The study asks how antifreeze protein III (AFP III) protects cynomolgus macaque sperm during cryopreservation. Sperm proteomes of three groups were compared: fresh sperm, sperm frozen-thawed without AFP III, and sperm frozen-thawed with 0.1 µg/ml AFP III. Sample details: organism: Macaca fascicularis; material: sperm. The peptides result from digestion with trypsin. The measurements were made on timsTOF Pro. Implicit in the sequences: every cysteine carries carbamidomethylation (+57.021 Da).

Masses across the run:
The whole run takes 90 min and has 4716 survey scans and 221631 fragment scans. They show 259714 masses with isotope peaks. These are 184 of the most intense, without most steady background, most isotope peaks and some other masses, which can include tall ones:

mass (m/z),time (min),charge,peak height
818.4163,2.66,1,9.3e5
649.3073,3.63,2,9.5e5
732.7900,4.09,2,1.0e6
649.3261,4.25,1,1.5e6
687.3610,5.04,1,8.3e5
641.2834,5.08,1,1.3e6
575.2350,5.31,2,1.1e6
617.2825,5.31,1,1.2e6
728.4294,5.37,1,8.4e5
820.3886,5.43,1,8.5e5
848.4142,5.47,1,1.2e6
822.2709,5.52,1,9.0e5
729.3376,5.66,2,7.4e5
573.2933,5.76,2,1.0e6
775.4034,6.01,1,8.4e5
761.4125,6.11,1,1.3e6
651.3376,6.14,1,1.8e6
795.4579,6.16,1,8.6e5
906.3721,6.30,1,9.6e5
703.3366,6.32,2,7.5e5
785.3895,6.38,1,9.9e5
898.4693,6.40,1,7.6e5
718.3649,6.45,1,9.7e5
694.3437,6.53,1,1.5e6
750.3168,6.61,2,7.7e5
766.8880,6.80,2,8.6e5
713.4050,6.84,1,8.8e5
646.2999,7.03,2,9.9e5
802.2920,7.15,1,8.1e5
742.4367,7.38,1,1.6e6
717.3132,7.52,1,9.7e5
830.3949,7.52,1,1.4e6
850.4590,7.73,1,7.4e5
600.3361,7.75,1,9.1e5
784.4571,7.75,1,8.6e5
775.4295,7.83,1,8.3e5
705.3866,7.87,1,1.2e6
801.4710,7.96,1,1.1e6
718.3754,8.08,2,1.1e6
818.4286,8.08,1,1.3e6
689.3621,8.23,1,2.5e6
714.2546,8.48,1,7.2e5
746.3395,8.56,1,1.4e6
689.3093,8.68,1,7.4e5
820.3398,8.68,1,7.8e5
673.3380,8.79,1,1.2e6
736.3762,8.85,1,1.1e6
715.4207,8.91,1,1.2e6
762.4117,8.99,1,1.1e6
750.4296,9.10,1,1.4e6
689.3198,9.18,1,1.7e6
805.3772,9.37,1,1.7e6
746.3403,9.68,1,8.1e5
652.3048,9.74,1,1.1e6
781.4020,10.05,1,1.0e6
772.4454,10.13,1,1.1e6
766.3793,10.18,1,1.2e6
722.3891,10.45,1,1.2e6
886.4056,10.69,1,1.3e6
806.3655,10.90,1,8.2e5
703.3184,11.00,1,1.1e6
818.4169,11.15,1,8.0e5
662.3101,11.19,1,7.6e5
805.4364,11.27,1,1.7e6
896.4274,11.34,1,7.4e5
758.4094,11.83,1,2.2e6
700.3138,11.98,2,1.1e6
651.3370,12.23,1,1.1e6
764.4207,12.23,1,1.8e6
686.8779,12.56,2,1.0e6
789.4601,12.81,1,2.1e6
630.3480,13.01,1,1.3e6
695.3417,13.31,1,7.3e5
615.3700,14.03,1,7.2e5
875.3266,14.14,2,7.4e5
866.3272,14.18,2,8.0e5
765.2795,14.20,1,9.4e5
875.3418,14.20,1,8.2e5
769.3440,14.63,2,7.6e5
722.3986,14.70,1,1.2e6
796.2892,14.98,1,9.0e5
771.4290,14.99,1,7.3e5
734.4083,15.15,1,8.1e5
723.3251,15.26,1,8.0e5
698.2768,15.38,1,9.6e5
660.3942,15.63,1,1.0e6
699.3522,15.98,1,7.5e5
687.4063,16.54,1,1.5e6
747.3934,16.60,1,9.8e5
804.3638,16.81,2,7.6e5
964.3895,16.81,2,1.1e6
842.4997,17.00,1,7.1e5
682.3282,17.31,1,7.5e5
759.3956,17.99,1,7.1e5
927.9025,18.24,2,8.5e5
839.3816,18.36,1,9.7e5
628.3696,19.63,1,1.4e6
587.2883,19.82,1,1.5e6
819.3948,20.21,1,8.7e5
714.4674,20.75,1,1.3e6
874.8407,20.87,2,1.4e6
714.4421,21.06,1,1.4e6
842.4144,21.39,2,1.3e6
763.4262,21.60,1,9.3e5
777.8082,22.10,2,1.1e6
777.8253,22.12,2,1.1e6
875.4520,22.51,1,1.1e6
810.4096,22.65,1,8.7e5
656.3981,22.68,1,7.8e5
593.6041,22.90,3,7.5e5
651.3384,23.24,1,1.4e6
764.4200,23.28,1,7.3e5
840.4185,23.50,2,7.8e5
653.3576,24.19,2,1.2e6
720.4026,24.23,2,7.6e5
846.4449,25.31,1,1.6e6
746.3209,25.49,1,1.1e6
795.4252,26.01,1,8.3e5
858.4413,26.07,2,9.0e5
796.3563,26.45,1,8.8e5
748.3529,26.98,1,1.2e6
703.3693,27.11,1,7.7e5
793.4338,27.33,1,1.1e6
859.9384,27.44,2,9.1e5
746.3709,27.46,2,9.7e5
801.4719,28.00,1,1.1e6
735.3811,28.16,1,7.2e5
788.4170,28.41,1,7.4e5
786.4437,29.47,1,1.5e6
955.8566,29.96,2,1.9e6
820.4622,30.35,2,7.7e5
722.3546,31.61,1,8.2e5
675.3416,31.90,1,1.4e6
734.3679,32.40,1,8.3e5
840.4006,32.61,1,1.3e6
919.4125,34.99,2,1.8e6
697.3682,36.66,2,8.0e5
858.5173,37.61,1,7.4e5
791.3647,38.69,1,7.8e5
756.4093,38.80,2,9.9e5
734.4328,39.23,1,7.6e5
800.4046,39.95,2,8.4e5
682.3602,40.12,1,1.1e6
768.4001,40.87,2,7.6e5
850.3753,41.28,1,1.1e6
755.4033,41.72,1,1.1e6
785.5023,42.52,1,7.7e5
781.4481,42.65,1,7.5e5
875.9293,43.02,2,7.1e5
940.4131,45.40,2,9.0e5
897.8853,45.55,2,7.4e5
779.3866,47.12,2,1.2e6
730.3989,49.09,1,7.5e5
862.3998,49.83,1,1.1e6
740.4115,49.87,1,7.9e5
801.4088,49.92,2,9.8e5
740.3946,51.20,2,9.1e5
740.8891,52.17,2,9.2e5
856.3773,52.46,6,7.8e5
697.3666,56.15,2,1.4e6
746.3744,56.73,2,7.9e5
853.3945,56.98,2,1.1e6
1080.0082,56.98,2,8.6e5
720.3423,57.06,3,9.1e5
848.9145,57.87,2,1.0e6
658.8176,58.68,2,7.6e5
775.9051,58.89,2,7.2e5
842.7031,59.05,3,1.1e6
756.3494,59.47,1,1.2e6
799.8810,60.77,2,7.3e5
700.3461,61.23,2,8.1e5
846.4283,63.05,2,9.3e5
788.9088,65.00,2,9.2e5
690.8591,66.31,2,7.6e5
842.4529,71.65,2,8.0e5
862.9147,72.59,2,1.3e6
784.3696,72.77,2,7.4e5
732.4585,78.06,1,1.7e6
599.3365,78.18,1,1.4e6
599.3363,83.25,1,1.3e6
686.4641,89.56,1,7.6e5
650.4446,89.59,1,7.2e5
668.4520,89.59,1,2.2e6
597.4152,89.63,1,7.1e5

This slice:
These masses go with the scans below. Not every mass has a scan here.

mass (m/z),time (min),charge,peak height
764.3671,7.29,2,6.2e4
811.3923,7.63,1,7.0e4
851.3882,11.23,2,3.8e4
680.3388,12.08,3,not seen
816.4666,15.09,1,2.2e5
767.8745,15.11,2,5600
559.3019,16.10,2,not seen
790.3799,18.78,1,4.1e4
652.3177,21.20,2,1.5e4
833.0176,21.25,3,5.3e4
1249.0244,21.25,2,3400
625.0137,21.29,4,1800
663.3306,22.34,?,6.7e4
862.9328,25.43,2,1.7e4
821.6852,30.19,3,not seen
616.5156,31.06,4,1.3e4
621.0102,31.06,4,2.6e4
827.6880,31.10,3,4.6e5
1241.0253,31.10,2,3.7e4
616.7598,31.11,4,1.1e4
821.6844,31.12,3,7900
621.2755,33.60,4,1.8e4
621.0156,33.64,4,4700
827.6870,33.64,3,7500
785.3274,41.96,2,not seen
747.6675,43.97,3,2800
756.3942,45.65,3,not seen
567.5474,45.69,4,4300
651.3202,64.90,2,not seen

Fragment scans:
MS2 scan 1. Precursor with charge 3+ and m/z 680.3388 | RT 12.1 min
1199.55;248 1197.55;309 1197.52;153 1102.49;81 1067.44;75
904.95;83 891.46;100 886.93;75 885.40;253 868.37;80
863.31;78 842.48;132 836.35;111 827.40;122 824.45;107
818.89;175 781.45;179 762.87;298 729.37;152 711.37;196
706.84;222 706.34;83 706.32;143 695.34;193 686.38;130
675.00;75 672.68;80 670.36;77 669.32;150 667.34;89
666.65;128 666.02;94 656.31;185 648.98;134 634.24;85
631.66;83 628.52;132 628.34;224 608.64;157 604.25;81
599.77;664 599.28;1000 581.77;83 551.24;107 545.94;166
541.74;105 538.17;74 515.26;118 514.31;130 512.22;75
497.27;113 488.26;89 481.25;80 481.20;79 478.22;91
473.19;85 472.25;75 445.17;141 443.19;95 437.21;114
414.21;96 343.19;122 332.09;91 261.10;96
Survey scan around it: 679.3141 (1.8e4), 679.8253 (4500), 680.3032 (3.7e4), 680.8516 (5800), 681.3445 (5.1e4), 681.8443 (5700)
Ion assignments: y7 at 885.40; y10 at 1197.55; y10++ at 599.28; y12++ at 706.34; b4 at 515.26; b5 at 628.34; b7 at 842.48; y4-H2O at 481.25; y7-NH3 at 868.37; y9-H2O++ at 541.74; b6-H2O at 711.37; b7-H2O at 824.45
Putative peptide: (+43.01)-SQKQITIPSQEQEHSQK (0.20) or SQK(+43.01)QITIPSQEQEHSQK (0.10)
The fragments leave the site open.

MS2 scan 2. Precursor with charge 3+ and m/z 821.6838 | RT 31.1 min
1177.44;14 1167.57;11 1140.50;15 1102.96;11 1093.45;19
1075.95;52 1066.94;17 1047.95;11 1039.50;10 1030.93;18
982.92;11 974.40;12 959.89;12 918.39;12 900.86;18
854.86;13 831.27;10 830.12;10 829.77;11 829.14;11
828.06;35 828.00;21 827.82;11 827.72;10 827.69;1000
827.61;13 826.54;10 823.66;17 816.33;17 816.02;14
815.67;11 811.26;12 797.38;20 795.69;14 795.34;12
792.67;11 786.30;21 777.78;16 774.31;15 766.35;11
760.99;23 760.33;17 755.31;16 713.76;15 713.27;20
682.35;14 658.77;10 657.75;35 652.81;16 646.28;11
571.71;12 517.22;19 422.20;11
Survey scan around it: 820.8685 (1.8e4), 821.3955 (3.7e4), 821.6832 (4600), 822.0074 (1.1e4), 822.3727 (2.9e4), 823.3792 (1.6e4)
Ion assignments: y4 at 422.20; y6 at 682.35; y7 at 797.38; y9 at 1039.50; y10 at 1167.57; y11++ at 652.81; y18++ at 1066.94; y20+++ at 792.67; b5 at 517.22; b7 at 774.31; b19++ at 1093.45; b10-NH3++ at 571.71; precursor-H2O+++ at 815.67; precursor-NH3+++ at 816.02
Putative peptide: SDKGEEQCQD(-18.01)HQELDFISGMK (0.10) or S(-18.01)DKGEEQCQDHQELDFISGMK (0.10) or SD(-18.01)KGEEQCQDHQELDFISGMK (0.10) or SDKGEE(-18.01)QCQDHQELDFISGMK (0.05)
The fragments leave the site open.

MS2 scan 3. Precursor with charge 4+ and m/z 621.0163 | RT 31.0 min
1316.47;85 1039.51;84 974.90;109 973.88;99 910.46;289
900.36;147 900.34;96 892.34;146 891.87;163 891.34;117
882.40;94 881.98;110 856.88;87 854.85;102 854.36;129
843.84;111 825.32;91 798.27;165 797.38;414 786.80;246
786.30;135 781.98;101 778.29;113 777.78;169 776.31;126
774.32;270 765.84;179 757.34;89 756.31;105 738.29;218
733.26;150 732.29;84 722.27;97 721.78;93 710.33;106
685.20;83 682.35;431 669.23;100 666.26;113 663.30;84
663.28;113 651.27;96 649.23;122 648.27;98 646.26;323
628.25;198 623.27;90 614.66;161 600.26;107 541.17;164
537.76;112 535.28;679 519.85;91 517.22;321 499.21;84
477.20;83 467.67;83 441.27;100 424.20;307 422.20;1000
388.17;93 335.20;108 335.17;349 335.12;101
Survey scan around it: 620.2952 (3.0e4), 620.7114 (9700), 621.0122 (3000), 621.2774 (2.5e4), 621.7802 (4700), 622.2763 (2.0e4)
Ion assignments: y3 at 335.17; y4 at 422.20; y5 at 535.28; y6 at 682.35; y7 at 797.38; y8 at 910.46; y9 at 1039.51; y12++ at 710.33; y14++ at 854.36; b5 at 517.22; b6 at 646.26; b7 at 774.32; b8++ at 467.67; b12++ at 721.78; b13++ at 786.30; b15++ at 900.36; b16++ at 973.88; y13-NH3++ at 765.84; b5-H2O at 499.21; b6-H2O at 628.25; b7-H2O at 756.31; b11-NH3++ at 649.23; b13-NH3++ at 777.78; b15-H2O++ at 891.34; internal CQDH at 541.17; b13++ isotope at 786.80
Putative peptide: SDKGEEQCQDHQELDFISGMK (0.99)

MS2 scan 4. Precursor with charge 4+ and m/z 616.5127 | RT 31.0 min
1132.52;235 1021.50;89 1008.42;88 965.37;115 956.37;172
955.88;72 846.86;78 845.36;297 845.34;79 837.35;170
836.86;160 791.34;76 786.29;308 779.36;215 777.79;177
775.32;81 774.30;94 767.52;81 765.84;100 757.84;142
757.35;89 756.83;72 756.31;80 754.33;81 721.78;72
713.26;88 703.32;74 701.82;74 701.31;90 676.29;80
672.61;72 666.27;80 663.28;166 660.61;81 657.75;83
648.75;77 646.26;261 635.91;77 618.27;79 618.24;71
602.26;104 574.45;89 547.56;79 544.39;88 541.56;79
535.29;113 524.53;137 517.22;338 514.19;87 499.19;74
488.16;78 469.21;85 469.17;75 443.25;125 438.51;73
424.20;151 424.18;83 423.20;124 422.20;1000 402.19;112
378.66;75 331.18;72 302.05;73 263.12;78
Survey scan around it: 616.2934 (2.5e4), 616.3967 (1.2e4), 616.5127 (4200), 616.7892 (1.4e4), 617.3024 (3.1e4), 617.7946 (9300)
Relative to scan 3, this peptide measures about 18.01 Da lighter. Shared peaks include scan 3's b5, b6, b12++, b13++, y4 and y5. Moved by the same mass, divided by the ion's charge: scan 3's y7 to 779.36, y9 to 1021.50, y12++ to 701.31, y14++ to 845.36.
Ion assignments: y4 at 422.20; y5 at 535.29; y7 at 779.36; y9 at 1021.50; y12++ at 701.31; y14++ at 845.36; y19+++ at 754.33; b5 at 517.22; b6 at 646.26; b11++ at 657.75; b12++ at 721.78; b13++ at 786.29; b13+++ at 524.53; y10-NH3 at 1132.52; y13-NH3++ at 756.83; y14-NH3++ at 836.86; b7-H2O at 756.31; b7-H2O++ at 378.66; b11-H2O++ at 648.75; b12-NH3++ at 713.26; b13-NH3++ at 777.79; b16-H2O++ at 955.88; b16-NH3++ at 956.37
Putative peptide: SDKGEEQCQDHQELD(-18.01)FISGMK (0.85)

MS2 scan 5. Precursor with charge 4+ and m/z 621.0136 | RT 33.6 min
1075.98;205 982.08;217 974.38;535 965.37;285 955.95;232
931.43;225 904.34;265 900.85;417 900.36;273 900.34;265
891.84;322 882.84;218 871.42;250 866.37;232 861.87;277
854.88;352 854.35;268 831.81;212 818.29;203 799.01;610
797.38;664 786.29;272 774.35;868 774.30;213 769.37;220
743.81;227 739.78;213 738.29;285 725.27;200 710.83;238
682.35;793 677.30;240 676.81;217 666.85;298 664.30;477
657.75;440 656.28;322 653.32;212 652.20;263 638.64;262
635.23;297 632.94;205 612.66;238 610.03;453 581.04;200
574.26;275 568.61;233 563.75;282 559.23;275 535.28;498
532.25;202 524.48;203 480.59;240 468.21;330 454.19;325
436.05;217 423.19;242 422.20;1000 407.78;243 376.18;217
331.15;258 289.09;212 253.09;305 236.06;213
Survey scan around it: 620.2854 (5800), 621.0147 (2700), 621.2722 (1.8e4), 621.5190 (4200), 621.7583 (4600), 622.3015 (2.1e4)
Same precursor as scan 3, but 3 min later. Shared peaks include scan 3's b7, b13++, b15++, y4, y5, y6, y7 and y14++.
Ion assignments: y4 at 422.20; y5 at 535.28; y6 at 682.35; y7 at 797.38; y13++ at 774.35; y14++ at 854.35; b7 at 774.30; b11++ at 657.75; b13++ at 786.29; b15++ at 900.36; b15-NH3++ at 891.84; b16-NH3++ at 965.37; internal LDF at 376.18
Putative peptide: SDKGEEQCQDHQELDFISGMK (0.90)

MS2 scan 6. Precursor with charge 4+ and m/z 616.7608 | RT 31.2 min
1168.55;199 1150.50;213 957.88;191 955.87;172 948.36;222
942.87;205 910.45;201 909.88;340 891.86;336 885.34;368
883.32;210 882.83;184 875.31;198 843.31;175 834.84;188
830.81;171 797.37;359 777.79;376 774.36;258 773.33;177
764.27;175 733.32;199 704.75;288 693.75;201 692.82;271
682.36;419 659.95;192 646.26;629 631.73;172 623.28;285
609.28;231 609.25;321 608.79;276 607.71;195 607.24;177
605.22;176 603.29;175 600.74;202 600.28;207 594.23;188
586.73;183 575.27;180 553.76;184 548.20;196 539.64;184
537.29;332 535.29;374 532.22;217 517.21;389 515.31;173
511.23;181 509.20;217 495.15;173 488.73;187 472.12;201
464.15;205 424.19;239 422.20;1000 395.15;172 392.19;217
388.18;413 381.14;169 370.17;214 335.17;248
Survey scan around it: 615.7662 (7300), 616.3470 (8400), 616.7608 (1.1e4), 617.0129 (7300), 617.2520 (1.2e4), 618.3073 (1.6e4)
Ion assignments: y3 at 335.17; y4 at 422.20; y5 at 535.29; y6 at 682.36; y7 at 797.37; y8 at 910.45; y13++ at 774.36; y15++ at 909.88; b4 at 388.18; b5 at 517.21; b6 at 646.26; b13++ at 777.79; b15++ at 891.86; b20+++ at 773.33; y10-H2O++ at 575.27; b4-H2O at 370.17; b12-NH3++ at 704.75; b15-H2O++ at 882.83; b15-NH3++ at 883.32
Putative peptide: SDKGEEQ(-17.03)CQDHQELDFISGMK (0.25) or SDKGEEQCQDHQ(-17.03)ELDFISGMK (0.05) or SDKGEEQCQ(-17.03)DHQELDFISGMK (0.05)
The fragments leave the site open.

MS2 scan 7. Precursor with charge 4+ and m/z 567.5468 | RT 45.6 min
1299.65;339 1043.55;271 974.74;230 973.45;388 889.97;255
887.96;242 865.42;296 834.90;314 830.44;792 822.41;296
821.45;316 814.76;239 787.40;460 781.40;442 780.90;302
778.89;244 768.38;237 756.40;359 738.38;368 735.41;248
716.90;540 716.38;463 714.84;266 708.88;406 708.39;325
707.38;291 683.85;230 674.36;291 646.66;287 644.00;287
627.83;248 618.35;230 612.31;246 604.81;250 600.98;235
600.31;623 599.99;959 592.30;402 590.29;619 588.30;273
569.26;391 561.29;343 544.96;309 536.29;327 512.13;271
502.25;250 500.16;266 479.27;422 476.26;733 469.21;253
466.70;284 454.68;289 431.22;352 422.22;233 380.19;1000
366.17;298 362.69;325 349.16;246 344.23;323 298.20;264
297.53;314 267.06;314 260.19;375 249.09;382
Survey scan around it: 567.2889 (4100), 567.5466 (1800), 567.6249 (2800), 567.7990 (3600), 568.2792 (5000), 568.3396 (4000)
Ion assignments: y2 at 260.19; y4 at 476.26; y12++ at 716.38; y13++ at 780.90; y14++ at 830.44; y12-H2O++ at 707.38; y15-H2O++ at 889.97; b5-H2O at 590.29; b13-H2O++ at 787.40; internal EHV at 366.17; y13++ isotope at 781.40
Putative peptide: EVLEHVEPLRPYESLDTLK (0.90)

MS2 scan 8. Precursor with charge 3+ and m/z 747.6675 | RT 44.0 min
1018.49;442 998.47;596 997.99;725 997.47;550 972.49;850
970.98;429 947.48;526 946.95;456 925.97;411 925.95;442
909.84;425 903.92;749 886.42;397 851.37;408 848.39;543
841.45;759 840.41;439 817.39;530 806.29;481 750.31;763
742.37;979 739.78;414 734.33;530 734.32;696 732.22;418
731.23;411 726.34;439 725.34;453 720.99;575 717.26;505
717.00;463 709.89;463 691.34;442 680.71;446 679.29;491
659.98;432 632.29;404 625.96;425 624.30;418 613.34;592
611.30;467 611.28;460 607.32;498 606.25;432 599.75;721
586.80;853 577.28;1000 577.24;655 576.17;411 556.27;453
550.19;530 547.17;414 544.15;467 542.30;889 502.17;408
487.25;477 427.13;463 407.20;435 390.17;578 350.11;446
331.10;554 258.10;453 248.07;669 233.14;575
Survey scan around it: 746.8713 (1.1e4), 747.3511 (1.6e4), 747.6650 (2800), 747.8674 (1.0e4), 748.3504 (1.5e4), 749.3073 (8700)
Ion assignments: y5 at 613.34; y6 at 742.37; y7 at 841.45; y8 at 972.49; y17++ at 946.95; y18++ at 997.47; b2 at 248.07; y6-NH3 at 725.34; y10-H2O++ at 577.28; b3-H2O at 331.10; b5-H2O at 547.17; b8-H2O at 806.29
Putative peptide: SCTSESTAFVQAMVEK(+43.01)SHAK (0.40)

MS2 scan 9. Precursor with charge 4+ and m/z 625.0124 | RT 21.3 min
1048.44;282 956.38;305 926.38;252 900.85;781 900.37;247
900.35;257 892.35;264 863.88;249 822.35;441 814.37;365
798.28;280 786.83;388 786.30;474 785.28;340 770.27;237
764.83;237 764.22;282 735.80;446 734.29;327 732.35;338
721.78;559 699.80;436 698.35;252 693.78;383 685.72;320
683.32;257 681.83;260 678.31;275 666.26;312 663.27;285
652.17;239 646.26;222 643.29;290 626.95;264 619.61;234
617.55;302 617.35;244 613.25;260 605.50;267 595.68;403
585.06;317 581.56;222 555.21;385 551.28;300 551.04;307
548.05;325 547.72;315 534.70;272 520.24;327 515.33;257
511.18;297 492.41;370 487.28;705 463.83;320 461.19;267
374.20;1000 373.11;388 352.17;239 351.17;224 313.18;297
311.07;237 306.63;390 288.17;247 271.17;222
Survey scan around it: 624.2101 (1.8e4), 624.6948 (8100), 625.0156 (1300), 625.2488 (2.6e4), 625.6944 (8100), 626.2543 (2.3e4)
Compared with scan 3, this peptide measures about 15.98 Da heavier. The peaks in common include that scan's b6, b12++, b13++ and b15++. Moved by the same mass: that scan's y5 to 551.28, y6 to 698.35.
Ion assignments: y3 at 351.17; y5 at 551.28; y6 at 698.35; y15++ at 926.38; b6 at 646.26; b12++ at 721.78; b13++ at 786.30; b15++ at 900.37; y4-CH4SO at 374.20; y5-CH4SO at 487.28
Putative peptide: SDKGEEQCQDHQELDFISGM(+15.99)K (0.90)

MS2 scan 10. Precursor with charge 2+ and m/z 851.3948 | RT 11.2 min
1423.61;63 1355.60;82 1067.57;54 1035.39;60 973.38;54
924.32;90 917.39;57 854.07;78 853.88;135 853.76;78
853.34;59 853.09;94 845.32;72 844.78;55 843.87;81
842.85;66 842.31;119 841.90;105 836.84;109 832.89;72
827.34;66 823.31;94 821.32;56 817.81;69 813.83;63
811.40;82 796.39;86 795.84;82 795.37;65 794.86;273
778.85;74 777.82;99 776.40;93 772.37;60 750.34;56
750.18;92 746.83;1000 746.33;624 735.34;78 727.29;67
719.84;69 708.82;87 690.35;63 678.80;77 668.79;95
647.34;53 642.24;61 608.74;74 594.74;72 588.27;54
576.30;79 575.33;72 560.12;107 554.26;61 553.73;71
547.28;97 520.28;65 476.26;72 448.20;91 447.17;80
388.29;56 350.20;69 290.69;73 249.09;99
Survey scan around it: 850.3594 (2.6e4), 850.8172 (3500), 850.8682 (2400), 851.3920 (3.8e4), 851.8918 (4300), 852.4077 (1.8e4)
Ion assignments: y6 at 576.30; y7 at 647.34; y14++ at 746.33; y15++ at 794.86; b4 at 476.26; b5 at 575.33; b6 at 690.35; y13-H2O++ at 668.79; y14++ isotope at 746.83
Putative peptide: LPHQVDDSYAGPSTSK (0.90)

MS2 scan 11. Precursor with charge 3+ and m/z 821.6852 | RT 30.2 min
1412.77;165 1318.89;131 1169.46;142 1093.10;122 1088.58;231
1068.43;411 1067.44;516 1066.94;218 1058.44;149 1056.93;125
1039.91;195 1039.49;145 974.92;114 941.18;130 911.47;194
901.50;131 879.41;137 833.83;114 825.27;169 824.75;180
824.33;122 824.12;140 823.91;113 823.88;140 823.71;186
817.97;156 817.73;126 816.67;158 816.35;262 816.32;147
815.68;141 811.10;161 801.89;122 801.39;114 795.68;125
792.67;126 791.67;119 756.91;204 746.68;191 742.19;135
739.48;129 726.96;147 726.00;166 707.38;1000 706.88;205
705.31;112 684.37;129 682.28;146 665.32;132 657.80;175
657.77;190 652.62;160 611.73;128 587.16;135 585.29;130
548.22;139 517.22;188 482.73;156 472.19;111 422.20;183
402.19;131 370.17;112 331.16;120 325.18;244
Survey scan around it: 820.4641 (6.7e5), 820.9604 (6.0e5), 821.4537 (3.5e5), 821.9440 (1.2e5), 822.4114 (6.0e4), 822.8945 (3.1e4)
Ion assignments: y4 at 422.20; y9 at 1039.49; y18++ at 1066.94; y20+++ at 792.67; b3 at 331.16; b5 at 517.22; b14++ at 833.83; y6-NH3 at 665.32; y18-NH3++ at 1058.44; precursor-H2O+++ at 815.68; y18++ isotope at 1067.44
Putative peptide: SDKGEEQCQD(-18.01)HQELDFISGMK (0.20) or SDKGEE(-18.01)QCQDHQELDFISGMK (0.15)
The fragments leave the site open.

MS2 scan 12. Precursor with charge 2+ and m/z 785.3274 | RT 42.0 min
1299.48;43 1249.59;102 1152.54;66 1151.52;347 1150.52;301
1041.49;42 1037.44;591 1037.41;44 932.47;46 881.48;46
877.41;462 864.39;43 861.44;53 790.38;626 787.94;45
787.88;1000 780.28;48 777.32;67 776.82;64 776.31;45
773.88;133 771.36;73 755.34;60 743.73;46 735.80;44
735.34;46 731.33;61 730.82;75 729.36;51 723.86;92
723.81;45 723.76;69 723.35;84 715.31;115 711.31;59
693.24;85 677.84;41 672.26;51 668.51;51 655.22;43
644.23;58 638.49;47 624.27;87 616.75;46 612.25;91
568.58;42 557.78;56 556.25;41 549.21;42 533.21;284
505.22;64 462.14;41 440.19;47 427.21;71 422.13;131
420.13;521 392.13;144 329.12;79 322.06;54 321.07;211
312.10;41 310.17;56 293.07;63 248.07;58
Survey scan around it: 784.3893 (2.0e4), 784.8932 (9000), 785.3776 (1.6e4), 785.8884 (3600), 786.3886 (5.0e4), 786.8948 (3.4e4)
Ion assignments: y7 at 790.38; y8 at 877.41; y9 at 1037.44; y10 at 1150.52; y11 at 1249.59; b2 at 321.07; b3 at 420.13; b4 at 533.21; b5 at 693.24; b6 at 780.28; a2 at 293.07; a3 at 392.13; a4 at 505.22; precursor-H2O++ at 776.31; precursor-NH3++ at 776.82; internal CS at 248.07; precursor-NH3++ isotope at 777.32; y10 isotope at 1151.52
Putative peptide: CCVICSPGSYNPR (0.90)

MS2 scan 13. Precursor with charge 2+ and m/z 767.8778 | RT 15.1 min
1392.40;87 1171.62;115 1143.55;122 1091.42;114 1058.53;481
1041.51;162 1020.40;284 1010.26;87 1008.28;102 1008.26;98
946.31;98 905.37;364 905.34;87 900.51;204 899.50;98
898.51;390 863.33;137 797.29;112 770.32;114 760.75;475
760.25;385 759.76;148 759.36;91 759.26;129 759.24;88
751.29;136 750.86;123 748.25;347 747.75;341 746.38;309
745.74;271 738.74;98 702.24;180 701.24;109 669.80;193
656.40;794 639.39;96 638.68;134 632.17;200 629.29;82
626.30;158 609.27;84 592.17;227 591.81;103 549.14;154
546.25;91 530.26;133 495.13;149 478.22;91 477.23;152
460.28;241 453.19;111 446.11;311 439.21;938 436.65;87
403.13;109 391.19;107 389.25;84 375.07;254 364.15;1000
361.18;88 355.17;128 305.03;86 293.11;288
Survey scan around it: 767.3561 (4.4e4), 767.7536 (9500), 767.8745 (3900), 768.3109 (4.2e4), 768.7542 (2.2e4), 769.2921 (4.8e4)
Ion assignments: y3 at 389.25; y4 at 460.28; y6 at 656.40; y8 at 898.51; y9 at 1058.53; y10 at 1171.62; b2 at 293.11; b3 at 364.15; b4 at 477.23; y6-NH3 at 639.39; y9-NH3 at 1041.51; precursor-NH3++ at 759.36
Putative peptide: YEAICNQPVAAK(+43.01)K (0.85) or YEAICNQPVAAKK(+43.01) (0.05)
The fragments leave the site open.

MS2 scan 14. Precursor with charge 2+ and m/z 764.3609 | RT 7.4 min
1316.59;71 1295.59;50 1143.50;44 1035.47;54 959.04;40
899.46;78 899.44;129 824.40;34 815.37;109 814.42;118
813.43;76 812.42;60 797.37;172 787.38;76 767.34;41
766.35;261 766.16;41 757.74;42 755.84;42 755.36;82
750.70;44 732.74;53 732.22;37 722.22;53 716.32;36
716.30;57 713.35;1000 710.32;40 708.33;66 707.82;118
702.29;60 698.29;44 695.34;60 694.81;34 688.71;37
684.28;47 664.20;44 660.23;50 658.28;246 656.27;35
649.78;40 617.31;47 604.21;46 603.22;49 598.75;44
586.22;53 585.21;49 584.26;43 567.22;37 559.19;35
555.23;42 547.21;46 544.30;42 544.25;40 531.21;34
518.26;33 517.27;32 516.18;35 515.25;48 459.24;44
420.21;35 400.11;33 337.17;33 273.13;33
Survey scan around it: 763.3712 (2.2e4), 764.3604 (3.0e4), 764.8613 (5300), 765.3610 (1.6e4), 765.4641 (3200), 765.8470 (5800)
Ion assignments: y5 at 515.25; y7 at 713.35; y8 at 812.42; y9 at 899.44; y11 at 1143.50; y13++ at 658.28; y14++ at 707.82; b7 at 716.30; b8 at 815.37; y7-H2O at 695.34; y13-NH3++ at 649.78; b7-H2O at 698.29; b8-H2O at 797.37; a8 at 787.38; precursor-H2O++ at 755.36; precursor-NH3++ at 755.84
Putative peptide: IVGDDESVPTGSHSK (0.90)

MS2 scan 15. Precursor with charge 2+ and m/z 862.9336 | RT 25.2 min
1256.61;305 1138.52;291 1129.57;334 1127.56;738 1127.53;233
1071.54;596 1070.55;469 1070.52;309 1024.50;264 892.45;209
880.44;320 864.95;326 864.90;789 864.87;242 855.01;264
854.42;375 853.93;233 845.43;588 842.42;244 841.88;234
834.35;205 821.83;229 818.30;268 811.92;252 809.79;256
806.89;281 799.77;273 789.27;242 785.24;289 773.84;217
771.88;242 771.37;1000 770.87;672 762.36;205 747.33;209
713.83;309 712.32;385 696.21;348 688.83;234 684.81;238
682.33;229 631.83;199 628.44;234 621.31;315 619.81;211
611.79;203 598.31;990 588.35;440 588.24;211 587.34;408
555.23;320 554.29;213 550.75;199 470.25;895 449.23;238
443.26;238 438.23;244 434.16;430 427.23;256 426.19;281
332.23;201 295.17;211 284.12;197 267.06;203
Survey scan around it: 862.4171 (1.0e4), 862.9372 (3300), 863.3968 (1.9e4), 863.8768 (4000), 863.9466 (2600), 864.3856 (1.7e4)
Ion assignments: y6 at 587.34; y8 at 845.43; y10 at 1070.55; y11 at 1127.56; y15++ at 770.87; b5 at 470.25; b6 at 598.31; b9 at 880.44; b11 at 1138.52; y12-NH3++ at 619.81; y14-H2O++ at 712.32; y15-NH3++ at 762.36; precursor-H2O++ at 853.93; precursor-NH3++ at 854.42; y15++ isotope at 771.37; y10 isotope at 1071.54
Putative peptide: LAVGEQGPQEEAGQLAK (0.90)

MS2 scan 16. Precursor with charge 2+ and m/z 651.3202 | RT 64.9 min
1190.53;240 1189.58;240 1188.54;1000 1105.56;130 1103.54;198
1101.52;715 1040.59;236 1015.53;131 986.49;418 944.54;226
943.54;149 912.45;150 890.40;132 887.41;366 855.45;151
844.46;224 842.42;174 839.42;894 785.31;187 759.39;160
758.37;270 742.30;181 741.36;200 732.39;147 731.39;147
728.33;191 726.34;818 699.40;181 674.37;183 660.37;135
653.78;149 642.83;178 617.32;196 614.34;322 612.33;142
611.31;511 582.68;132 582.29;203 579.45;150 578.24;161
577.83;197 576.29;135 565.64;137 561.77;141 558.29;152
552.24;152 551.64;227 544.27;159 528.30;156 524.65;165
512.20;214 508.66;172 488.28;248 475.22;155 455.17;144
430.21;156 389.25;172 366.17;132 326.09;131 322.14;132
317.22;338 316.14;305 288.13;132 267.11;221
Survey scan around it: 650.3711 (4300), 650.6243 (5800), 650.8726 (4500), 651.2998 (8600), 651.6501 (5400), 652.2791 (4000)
Ion assignments: y3 at 317.22; y5 at 611.31; y6 at 726.34; y7 at 839.42; y8 at 986.49; y9 at 1101.52; y10 at 1188.54; b3 at 316.14; b5 at 576.29; b5-H2O at 558.29
Putative peptide: ISDFLDYMGIK (0.99)

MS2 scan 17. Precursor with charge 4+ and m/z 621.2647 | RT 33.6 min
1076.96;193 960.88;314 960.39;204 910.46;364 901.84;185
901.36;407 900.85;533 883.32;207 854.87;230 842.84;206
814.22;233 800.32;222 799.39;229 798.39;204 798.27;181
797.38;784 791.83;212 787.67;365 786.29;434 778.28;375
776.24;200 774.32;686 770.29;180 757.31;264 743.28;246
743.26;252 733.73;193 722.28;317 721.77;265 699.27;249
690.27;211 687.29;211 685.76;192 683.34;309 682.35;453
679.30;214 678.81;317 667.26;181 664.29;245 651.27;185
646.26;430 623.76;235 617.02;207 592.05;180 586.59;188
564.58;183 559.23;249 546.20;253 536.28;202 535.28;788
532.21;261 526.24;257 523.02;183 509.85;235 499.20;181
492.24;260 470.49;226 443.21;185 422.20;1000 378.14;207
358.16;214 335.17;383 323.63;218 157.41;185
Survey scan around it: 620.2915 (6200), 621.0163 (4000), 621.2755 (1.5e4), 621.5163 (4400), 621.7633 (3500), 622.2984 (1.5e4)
Ion assignments: y3 at 335.17; y4 at 422.20; y5 at 535.28; y6 at 682.35; y7 at 797.38; y8 at 910.46; b6 at 646.26; b6++ at 323.63; b7 at 774.32; b12++ at 721.77; b13++ at 786.29; b14++ at 842.84; b17+++ at 687.29; b5-H2O at 499.20; internal ELD at 358.16
Putative peptide: SDKGEEQCQDHQELDFISGMK picked at isotope +1 (0.90)

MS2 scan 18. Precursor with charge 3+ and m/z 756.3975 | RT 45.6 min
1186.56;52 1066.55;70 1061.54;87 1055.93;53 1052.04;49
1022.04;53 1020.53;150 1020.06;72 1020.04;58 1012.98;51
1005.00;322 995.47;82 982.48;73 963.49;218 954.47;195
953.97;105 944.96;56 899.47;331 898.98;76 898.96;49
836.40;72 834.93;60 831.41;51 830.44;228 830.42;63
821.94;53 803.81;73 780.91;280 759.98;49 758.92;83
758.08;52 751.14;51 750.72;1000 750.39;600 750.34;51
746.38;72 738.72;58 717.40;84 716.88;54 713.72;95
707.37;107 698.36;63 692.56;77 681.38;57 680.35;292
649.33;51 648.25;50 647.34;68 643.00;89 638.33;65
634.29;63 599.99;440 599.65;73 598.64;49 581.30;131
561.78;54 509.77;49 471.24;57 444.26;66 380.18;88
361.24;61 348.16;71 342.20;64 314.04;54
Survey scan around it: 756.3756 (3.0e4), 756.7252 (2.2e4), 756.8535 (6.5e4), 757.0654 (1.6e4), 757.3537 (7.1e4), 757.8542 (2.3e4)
Ion assignments: y3 at 361.24; y13++ at 780.91; y14++ at 830.44; y15++ at 898.98; y16++ at 963.49; y17++ at 1020.04; y17+++ at 680.35; b3 at 342.20; b4 at 471.24; b6 at 707.37; b7 at 836.40; b16++ at 953.97; y14-NH3++ at 821.94; y16-H2O++ at 954.47; b14-NH3++ at 831.41; b16-H2O++ at 944.96; b18-H2O++ at 1052.04; precursor-H2O+++ at 750.39; precursor-NH3+++ at 750.72
Putative peptide: EVLEHVEPLRPYESLDTLK (0.90)

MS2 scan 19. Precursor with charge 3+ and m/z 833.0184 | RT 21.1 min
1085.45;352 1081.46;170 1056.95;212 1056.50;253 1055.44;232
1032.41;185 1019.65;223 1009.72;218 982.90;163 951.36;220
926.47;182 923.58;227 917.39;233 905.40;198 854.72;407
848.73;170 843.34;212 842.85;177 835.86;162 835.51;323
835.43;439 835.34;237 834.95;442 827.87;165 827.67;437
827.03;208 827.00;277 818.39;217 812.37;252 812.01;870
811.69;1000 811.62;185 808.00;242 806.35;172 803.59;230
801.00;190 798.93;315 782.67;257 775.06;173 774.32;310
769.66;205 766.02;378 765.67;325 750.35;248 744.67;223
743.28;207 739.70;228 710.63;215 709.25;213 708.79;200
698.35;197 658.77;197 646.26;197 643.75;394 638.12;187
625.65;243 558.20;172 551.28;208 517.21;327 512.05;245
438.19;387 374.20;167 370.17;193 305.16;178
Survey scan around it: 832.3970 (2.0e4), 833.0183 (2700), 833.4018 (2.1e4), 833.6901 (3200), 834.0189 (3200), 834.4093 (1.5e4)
The same neutral mass as scan 9, in a different charge state and at about the same time. The peaks in common include that scan's b6, y5 and y6.
Ion assignments: y4 at 438.19; y5 at 551.28; y6 at 698.35; y8 at 926.47; y17++ at 1055.44; y19+++ at 765.67; b6 at 646.26; b7 at 774.32; b14++ at 842.85; y4-CH4SO at 374.20; y15-H2O++ at 917.39; b4-H2O at 370.17; precursor-CH4SO+++ at 811.69; precursor-H2O+++ at 827.03; b14++ isotope at 843.34
Putative peptide: SDKGEEQCQDHQELDFISGM(+15.99)K (0.90)

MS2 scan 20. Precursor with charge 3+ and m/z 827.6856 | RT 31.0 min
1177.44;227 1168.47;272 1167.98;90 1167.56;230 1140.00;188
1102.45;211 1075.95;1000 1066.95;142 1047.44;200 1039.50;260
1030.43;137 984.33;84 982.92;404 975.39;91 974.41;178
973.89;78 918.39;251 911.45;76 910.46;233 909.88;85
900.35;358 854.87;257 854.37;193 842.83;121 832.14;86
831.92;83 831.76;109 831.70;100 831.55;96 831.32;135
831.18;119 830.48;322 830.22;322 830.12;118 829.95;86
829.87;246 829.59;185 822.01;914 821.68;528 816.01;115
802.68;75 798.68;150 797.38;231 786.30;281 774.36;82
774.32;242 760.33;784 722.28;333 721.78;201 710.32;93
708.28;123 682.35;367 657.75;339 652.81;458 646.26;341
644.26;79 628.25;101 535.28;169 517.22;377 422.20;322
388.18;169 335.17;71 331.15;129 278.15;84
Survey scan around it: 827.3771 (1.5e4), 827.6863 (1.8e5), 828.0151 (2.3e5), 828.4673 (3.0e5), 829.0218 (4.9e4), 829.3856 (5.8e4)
Same neutral mass as scan 3, at another charge and at about the same time. Recurring here: that scan's y4, y5, y6, y7, y8, y9, y12++ and y14++.
Ion assignments: y2 at 278.15; y3 at 335.17; y4 at 422.20; y5 at 535.28; y6 at 682.35; y7 at 797.38; y8 at 910.46; y9 at 1039.50; y10 at 1167.56; y11++ at 652.81; y12++ at 710.32; y13++ at 774.36; y14++ at 854.37; y15++ at 918.39; y16++ at 982.92; y17++ at 1047.44; y18++ at 1075.95; y19++ at 1140.00; y19+++ at 760.33; y20+++ at 798.68; b3 at 331.15; b4 at 388.18; b5 at 517.22; b6 at 646.26; b7 at 774.32; b10 at 1177.44; b11++ at 657.75; b12++ at 721.78; b13++ at 786.30; b14++ at 842.83; b15++ at 900.35; b16++ at 973.89; b17++ at 1030.43; b19++ at 1102.45; b20++ at 1167.98; y15-NH3++ at 909.88; y16-NH3++ at 974.41; y18-H2O++ at 1066.95; b6-H2O at 628.25; precursor-H2O+++ at 821.68; precursor-NH3+++ at 822.01; b12++ isotope at 722.28; y14++ isotope at 854.87
Putative peptide: SDKGEEQCQDHQELDFISGMK (0.99)

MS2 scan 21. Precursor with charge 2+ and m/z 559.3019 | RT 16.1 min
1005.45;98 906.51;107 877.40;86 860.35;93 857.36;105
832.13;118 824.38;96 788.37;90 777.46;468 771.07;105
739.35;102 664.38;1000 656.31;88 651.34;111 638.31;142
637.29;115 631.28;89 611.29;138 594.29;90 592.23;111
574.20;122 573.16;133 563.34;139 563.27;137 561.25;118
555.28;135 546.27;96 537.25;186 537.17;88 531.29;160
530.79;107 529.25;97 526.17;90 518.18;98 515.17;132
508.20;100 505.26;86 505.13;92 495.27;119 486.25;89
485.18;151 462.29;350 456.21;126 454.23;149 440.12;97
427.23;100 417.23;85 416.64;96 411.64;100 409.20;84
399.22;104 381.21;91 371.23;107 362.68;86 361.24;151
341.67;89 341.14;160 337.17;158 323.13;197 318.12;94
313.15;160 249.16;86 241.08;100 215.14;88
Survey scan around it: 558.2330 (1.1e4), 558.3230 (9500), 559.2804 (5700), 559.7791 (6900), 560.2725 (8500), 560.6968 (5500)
Ion assignments: y3 at 361.24; y4 at 462.29; y5 at 563.34; y6 at 664.38; y7 at 777.46; y8 at 906.51; y9++ at 495.27; y10++ at 530.79; b4 at 341.14; b5 at 454.23; b6 at 555.28; b7 at 656.31; b4-H2O at 323.13; b6-H2O at 537.25; b7-H2O at 638.31; b8-H2O at 739.35; a4 at 313.15
Putative peptide: GAT(-18.01)EITTTITK (0.85)

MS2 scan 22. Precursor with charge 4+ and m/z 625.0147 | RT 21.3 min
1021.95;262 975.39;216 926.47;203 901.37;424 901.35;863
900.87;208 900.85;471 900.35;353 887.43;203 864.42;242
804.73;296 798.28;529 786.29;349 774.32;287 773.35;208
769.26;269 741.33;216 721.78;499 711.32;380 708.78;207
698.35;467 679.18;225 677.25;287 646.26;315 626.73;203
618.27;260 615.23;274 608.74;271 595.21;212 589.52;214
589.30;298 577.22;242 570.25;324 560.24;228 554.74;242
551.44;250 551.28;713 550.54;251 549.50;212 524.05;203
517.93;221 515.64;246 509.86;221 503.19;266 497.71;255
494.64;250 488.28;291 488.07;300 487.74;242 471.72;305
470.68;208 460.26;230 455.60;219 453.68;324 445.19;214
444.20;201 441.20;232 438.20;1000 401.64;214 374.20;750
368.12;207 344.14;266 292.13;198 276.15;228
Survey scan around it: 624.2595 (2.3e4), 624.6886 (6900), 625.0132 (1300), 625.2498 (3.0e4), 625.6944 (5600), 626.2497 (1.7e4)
The same neutral mass as scan 19, at another charge and at about the same time. The peaks in common include scan 19's b6, b7, y4, y5, y6 and y8.
Ion assignments: y4 at 438.20; y5 at 551.28; y5++ at 276.15; y6 at 698.35; y8 at 926.47; b6 at 646.26; b7 at 774.32; b12++ at 721.78; b13++ at 786.29; b15++ at 900.35; y4-CH4SO at 374.20; y13-H2O++ at 773.35; b15++ isotope at 900.85; b15++ 2nd isotope at 901.35
Putative peptide: SDKGEEQCQDHQELDFISGM(+15.99)K (0.90)

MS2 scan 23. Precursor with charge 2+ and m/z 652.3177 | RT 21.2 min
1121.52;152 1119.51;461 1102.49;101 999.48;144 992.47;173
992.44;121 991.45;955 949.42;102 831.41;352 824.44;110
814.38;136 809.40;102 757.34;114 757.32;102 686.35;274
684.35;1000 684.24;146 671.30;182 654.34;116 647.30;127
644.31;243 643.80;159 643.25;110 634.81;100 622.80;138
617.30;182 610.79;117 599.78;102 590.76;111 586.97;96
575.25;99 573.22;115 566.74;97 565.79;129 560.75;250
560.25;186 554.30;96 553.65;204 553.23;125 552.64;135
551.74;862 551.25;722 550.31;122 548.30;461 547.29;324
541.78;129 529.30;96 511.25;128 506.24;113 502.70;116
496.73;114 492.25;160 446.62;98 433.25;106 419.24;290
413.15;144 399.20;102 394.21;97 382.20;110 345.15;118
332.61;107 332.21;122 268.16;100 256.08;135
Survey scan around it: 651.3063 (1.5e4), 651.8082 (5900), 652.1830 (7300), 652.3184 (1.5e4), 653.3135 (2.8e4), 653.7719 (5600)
Ion assignments: y3 at 419.24; y4 at 547.29; y5 at 684.35; y6 at 831.41; y7 at 991.45; y8 at 1119.51; y8++ at 560.25; b6 at 757.34; y6-NH3 at 814.38; y8-NH3 at 1102.49; y8-NH3++ at 551.74; precursor-NH3++ at 643.80; internal QCFH at 573.22; y8++ isotope at 560.75; precursor-NH3++ isotope at 644.31
Putative peptide: ALQCFHQLMR (0.99)

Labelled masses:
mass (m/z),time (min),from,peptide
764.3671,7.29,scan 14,IVGDDESVPTGSHSK
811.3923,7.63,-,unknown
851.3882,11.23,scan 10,LPHQVDDSYAGPSTSK
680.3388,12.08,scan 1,(+43.01)-SQKQITIPSQEQEHSQK (only a guess)
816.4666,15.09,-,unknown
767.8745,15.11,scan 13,YEAICNQPVAAK(+43.01)K (site uncertain)
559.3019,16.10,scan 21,GAT(-18.01)EITTTITK
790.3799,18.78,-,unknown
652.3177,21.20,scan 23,ALQCFHQLMR
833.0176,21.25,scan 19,SDKGEEQCQDHQELDFISGM(+15.99)K
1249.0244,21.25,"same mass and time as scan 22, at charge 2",SDKGEEQCQDHQELDFISGM(+15.99)K
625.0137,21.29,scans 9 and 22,SDKGEEQCQDHQELDFISGM(+15.99)K
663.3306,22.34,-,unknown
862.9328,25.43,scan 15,LAVGEQGPQEEAGQLAK
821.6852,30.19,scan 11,SDKGEEQCQD(-18.01)HQELDFISGMK (only a guess)
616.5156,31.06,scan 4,SDKGEEQCQDHQELD(-18.01)FISGMK
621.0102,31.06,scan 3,SDKGEEQCQDHQELDFISGMK
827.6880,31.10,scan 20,SDKGEEQCQDHQELDFISGMK
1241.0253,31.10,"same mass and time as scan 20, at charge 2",SDKGEEQCQDHQELDFISGMK
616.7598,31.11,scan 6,SDKGEEQ(-17.03)CQDHQELDFISGMK (only a guess)
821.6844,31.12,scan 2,SDKGEEQCQD(-18.01)HQELDFISGMK (only a guess)
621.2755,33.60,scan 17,SDKGEEQCQDHQELDFISGMK picked at isotope +1
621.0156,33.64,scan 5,SDKGEEQCQDHQELDFISGMK
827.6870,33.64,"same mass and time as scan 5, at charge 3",SDKGEEQCQDHQELDFISGMK
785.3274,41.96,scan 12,CCVICSPGSYNPR
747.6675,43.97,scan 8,SCTSESTAFVQAMVEK(+43.01)SHAK (only a guess)
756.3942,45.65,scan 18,EVLEHVEPLRPYESLDTLK
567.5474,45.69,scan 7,EVLEHVEPLRPYESLDTLK
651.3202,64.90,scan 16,ISDFLDYMGIK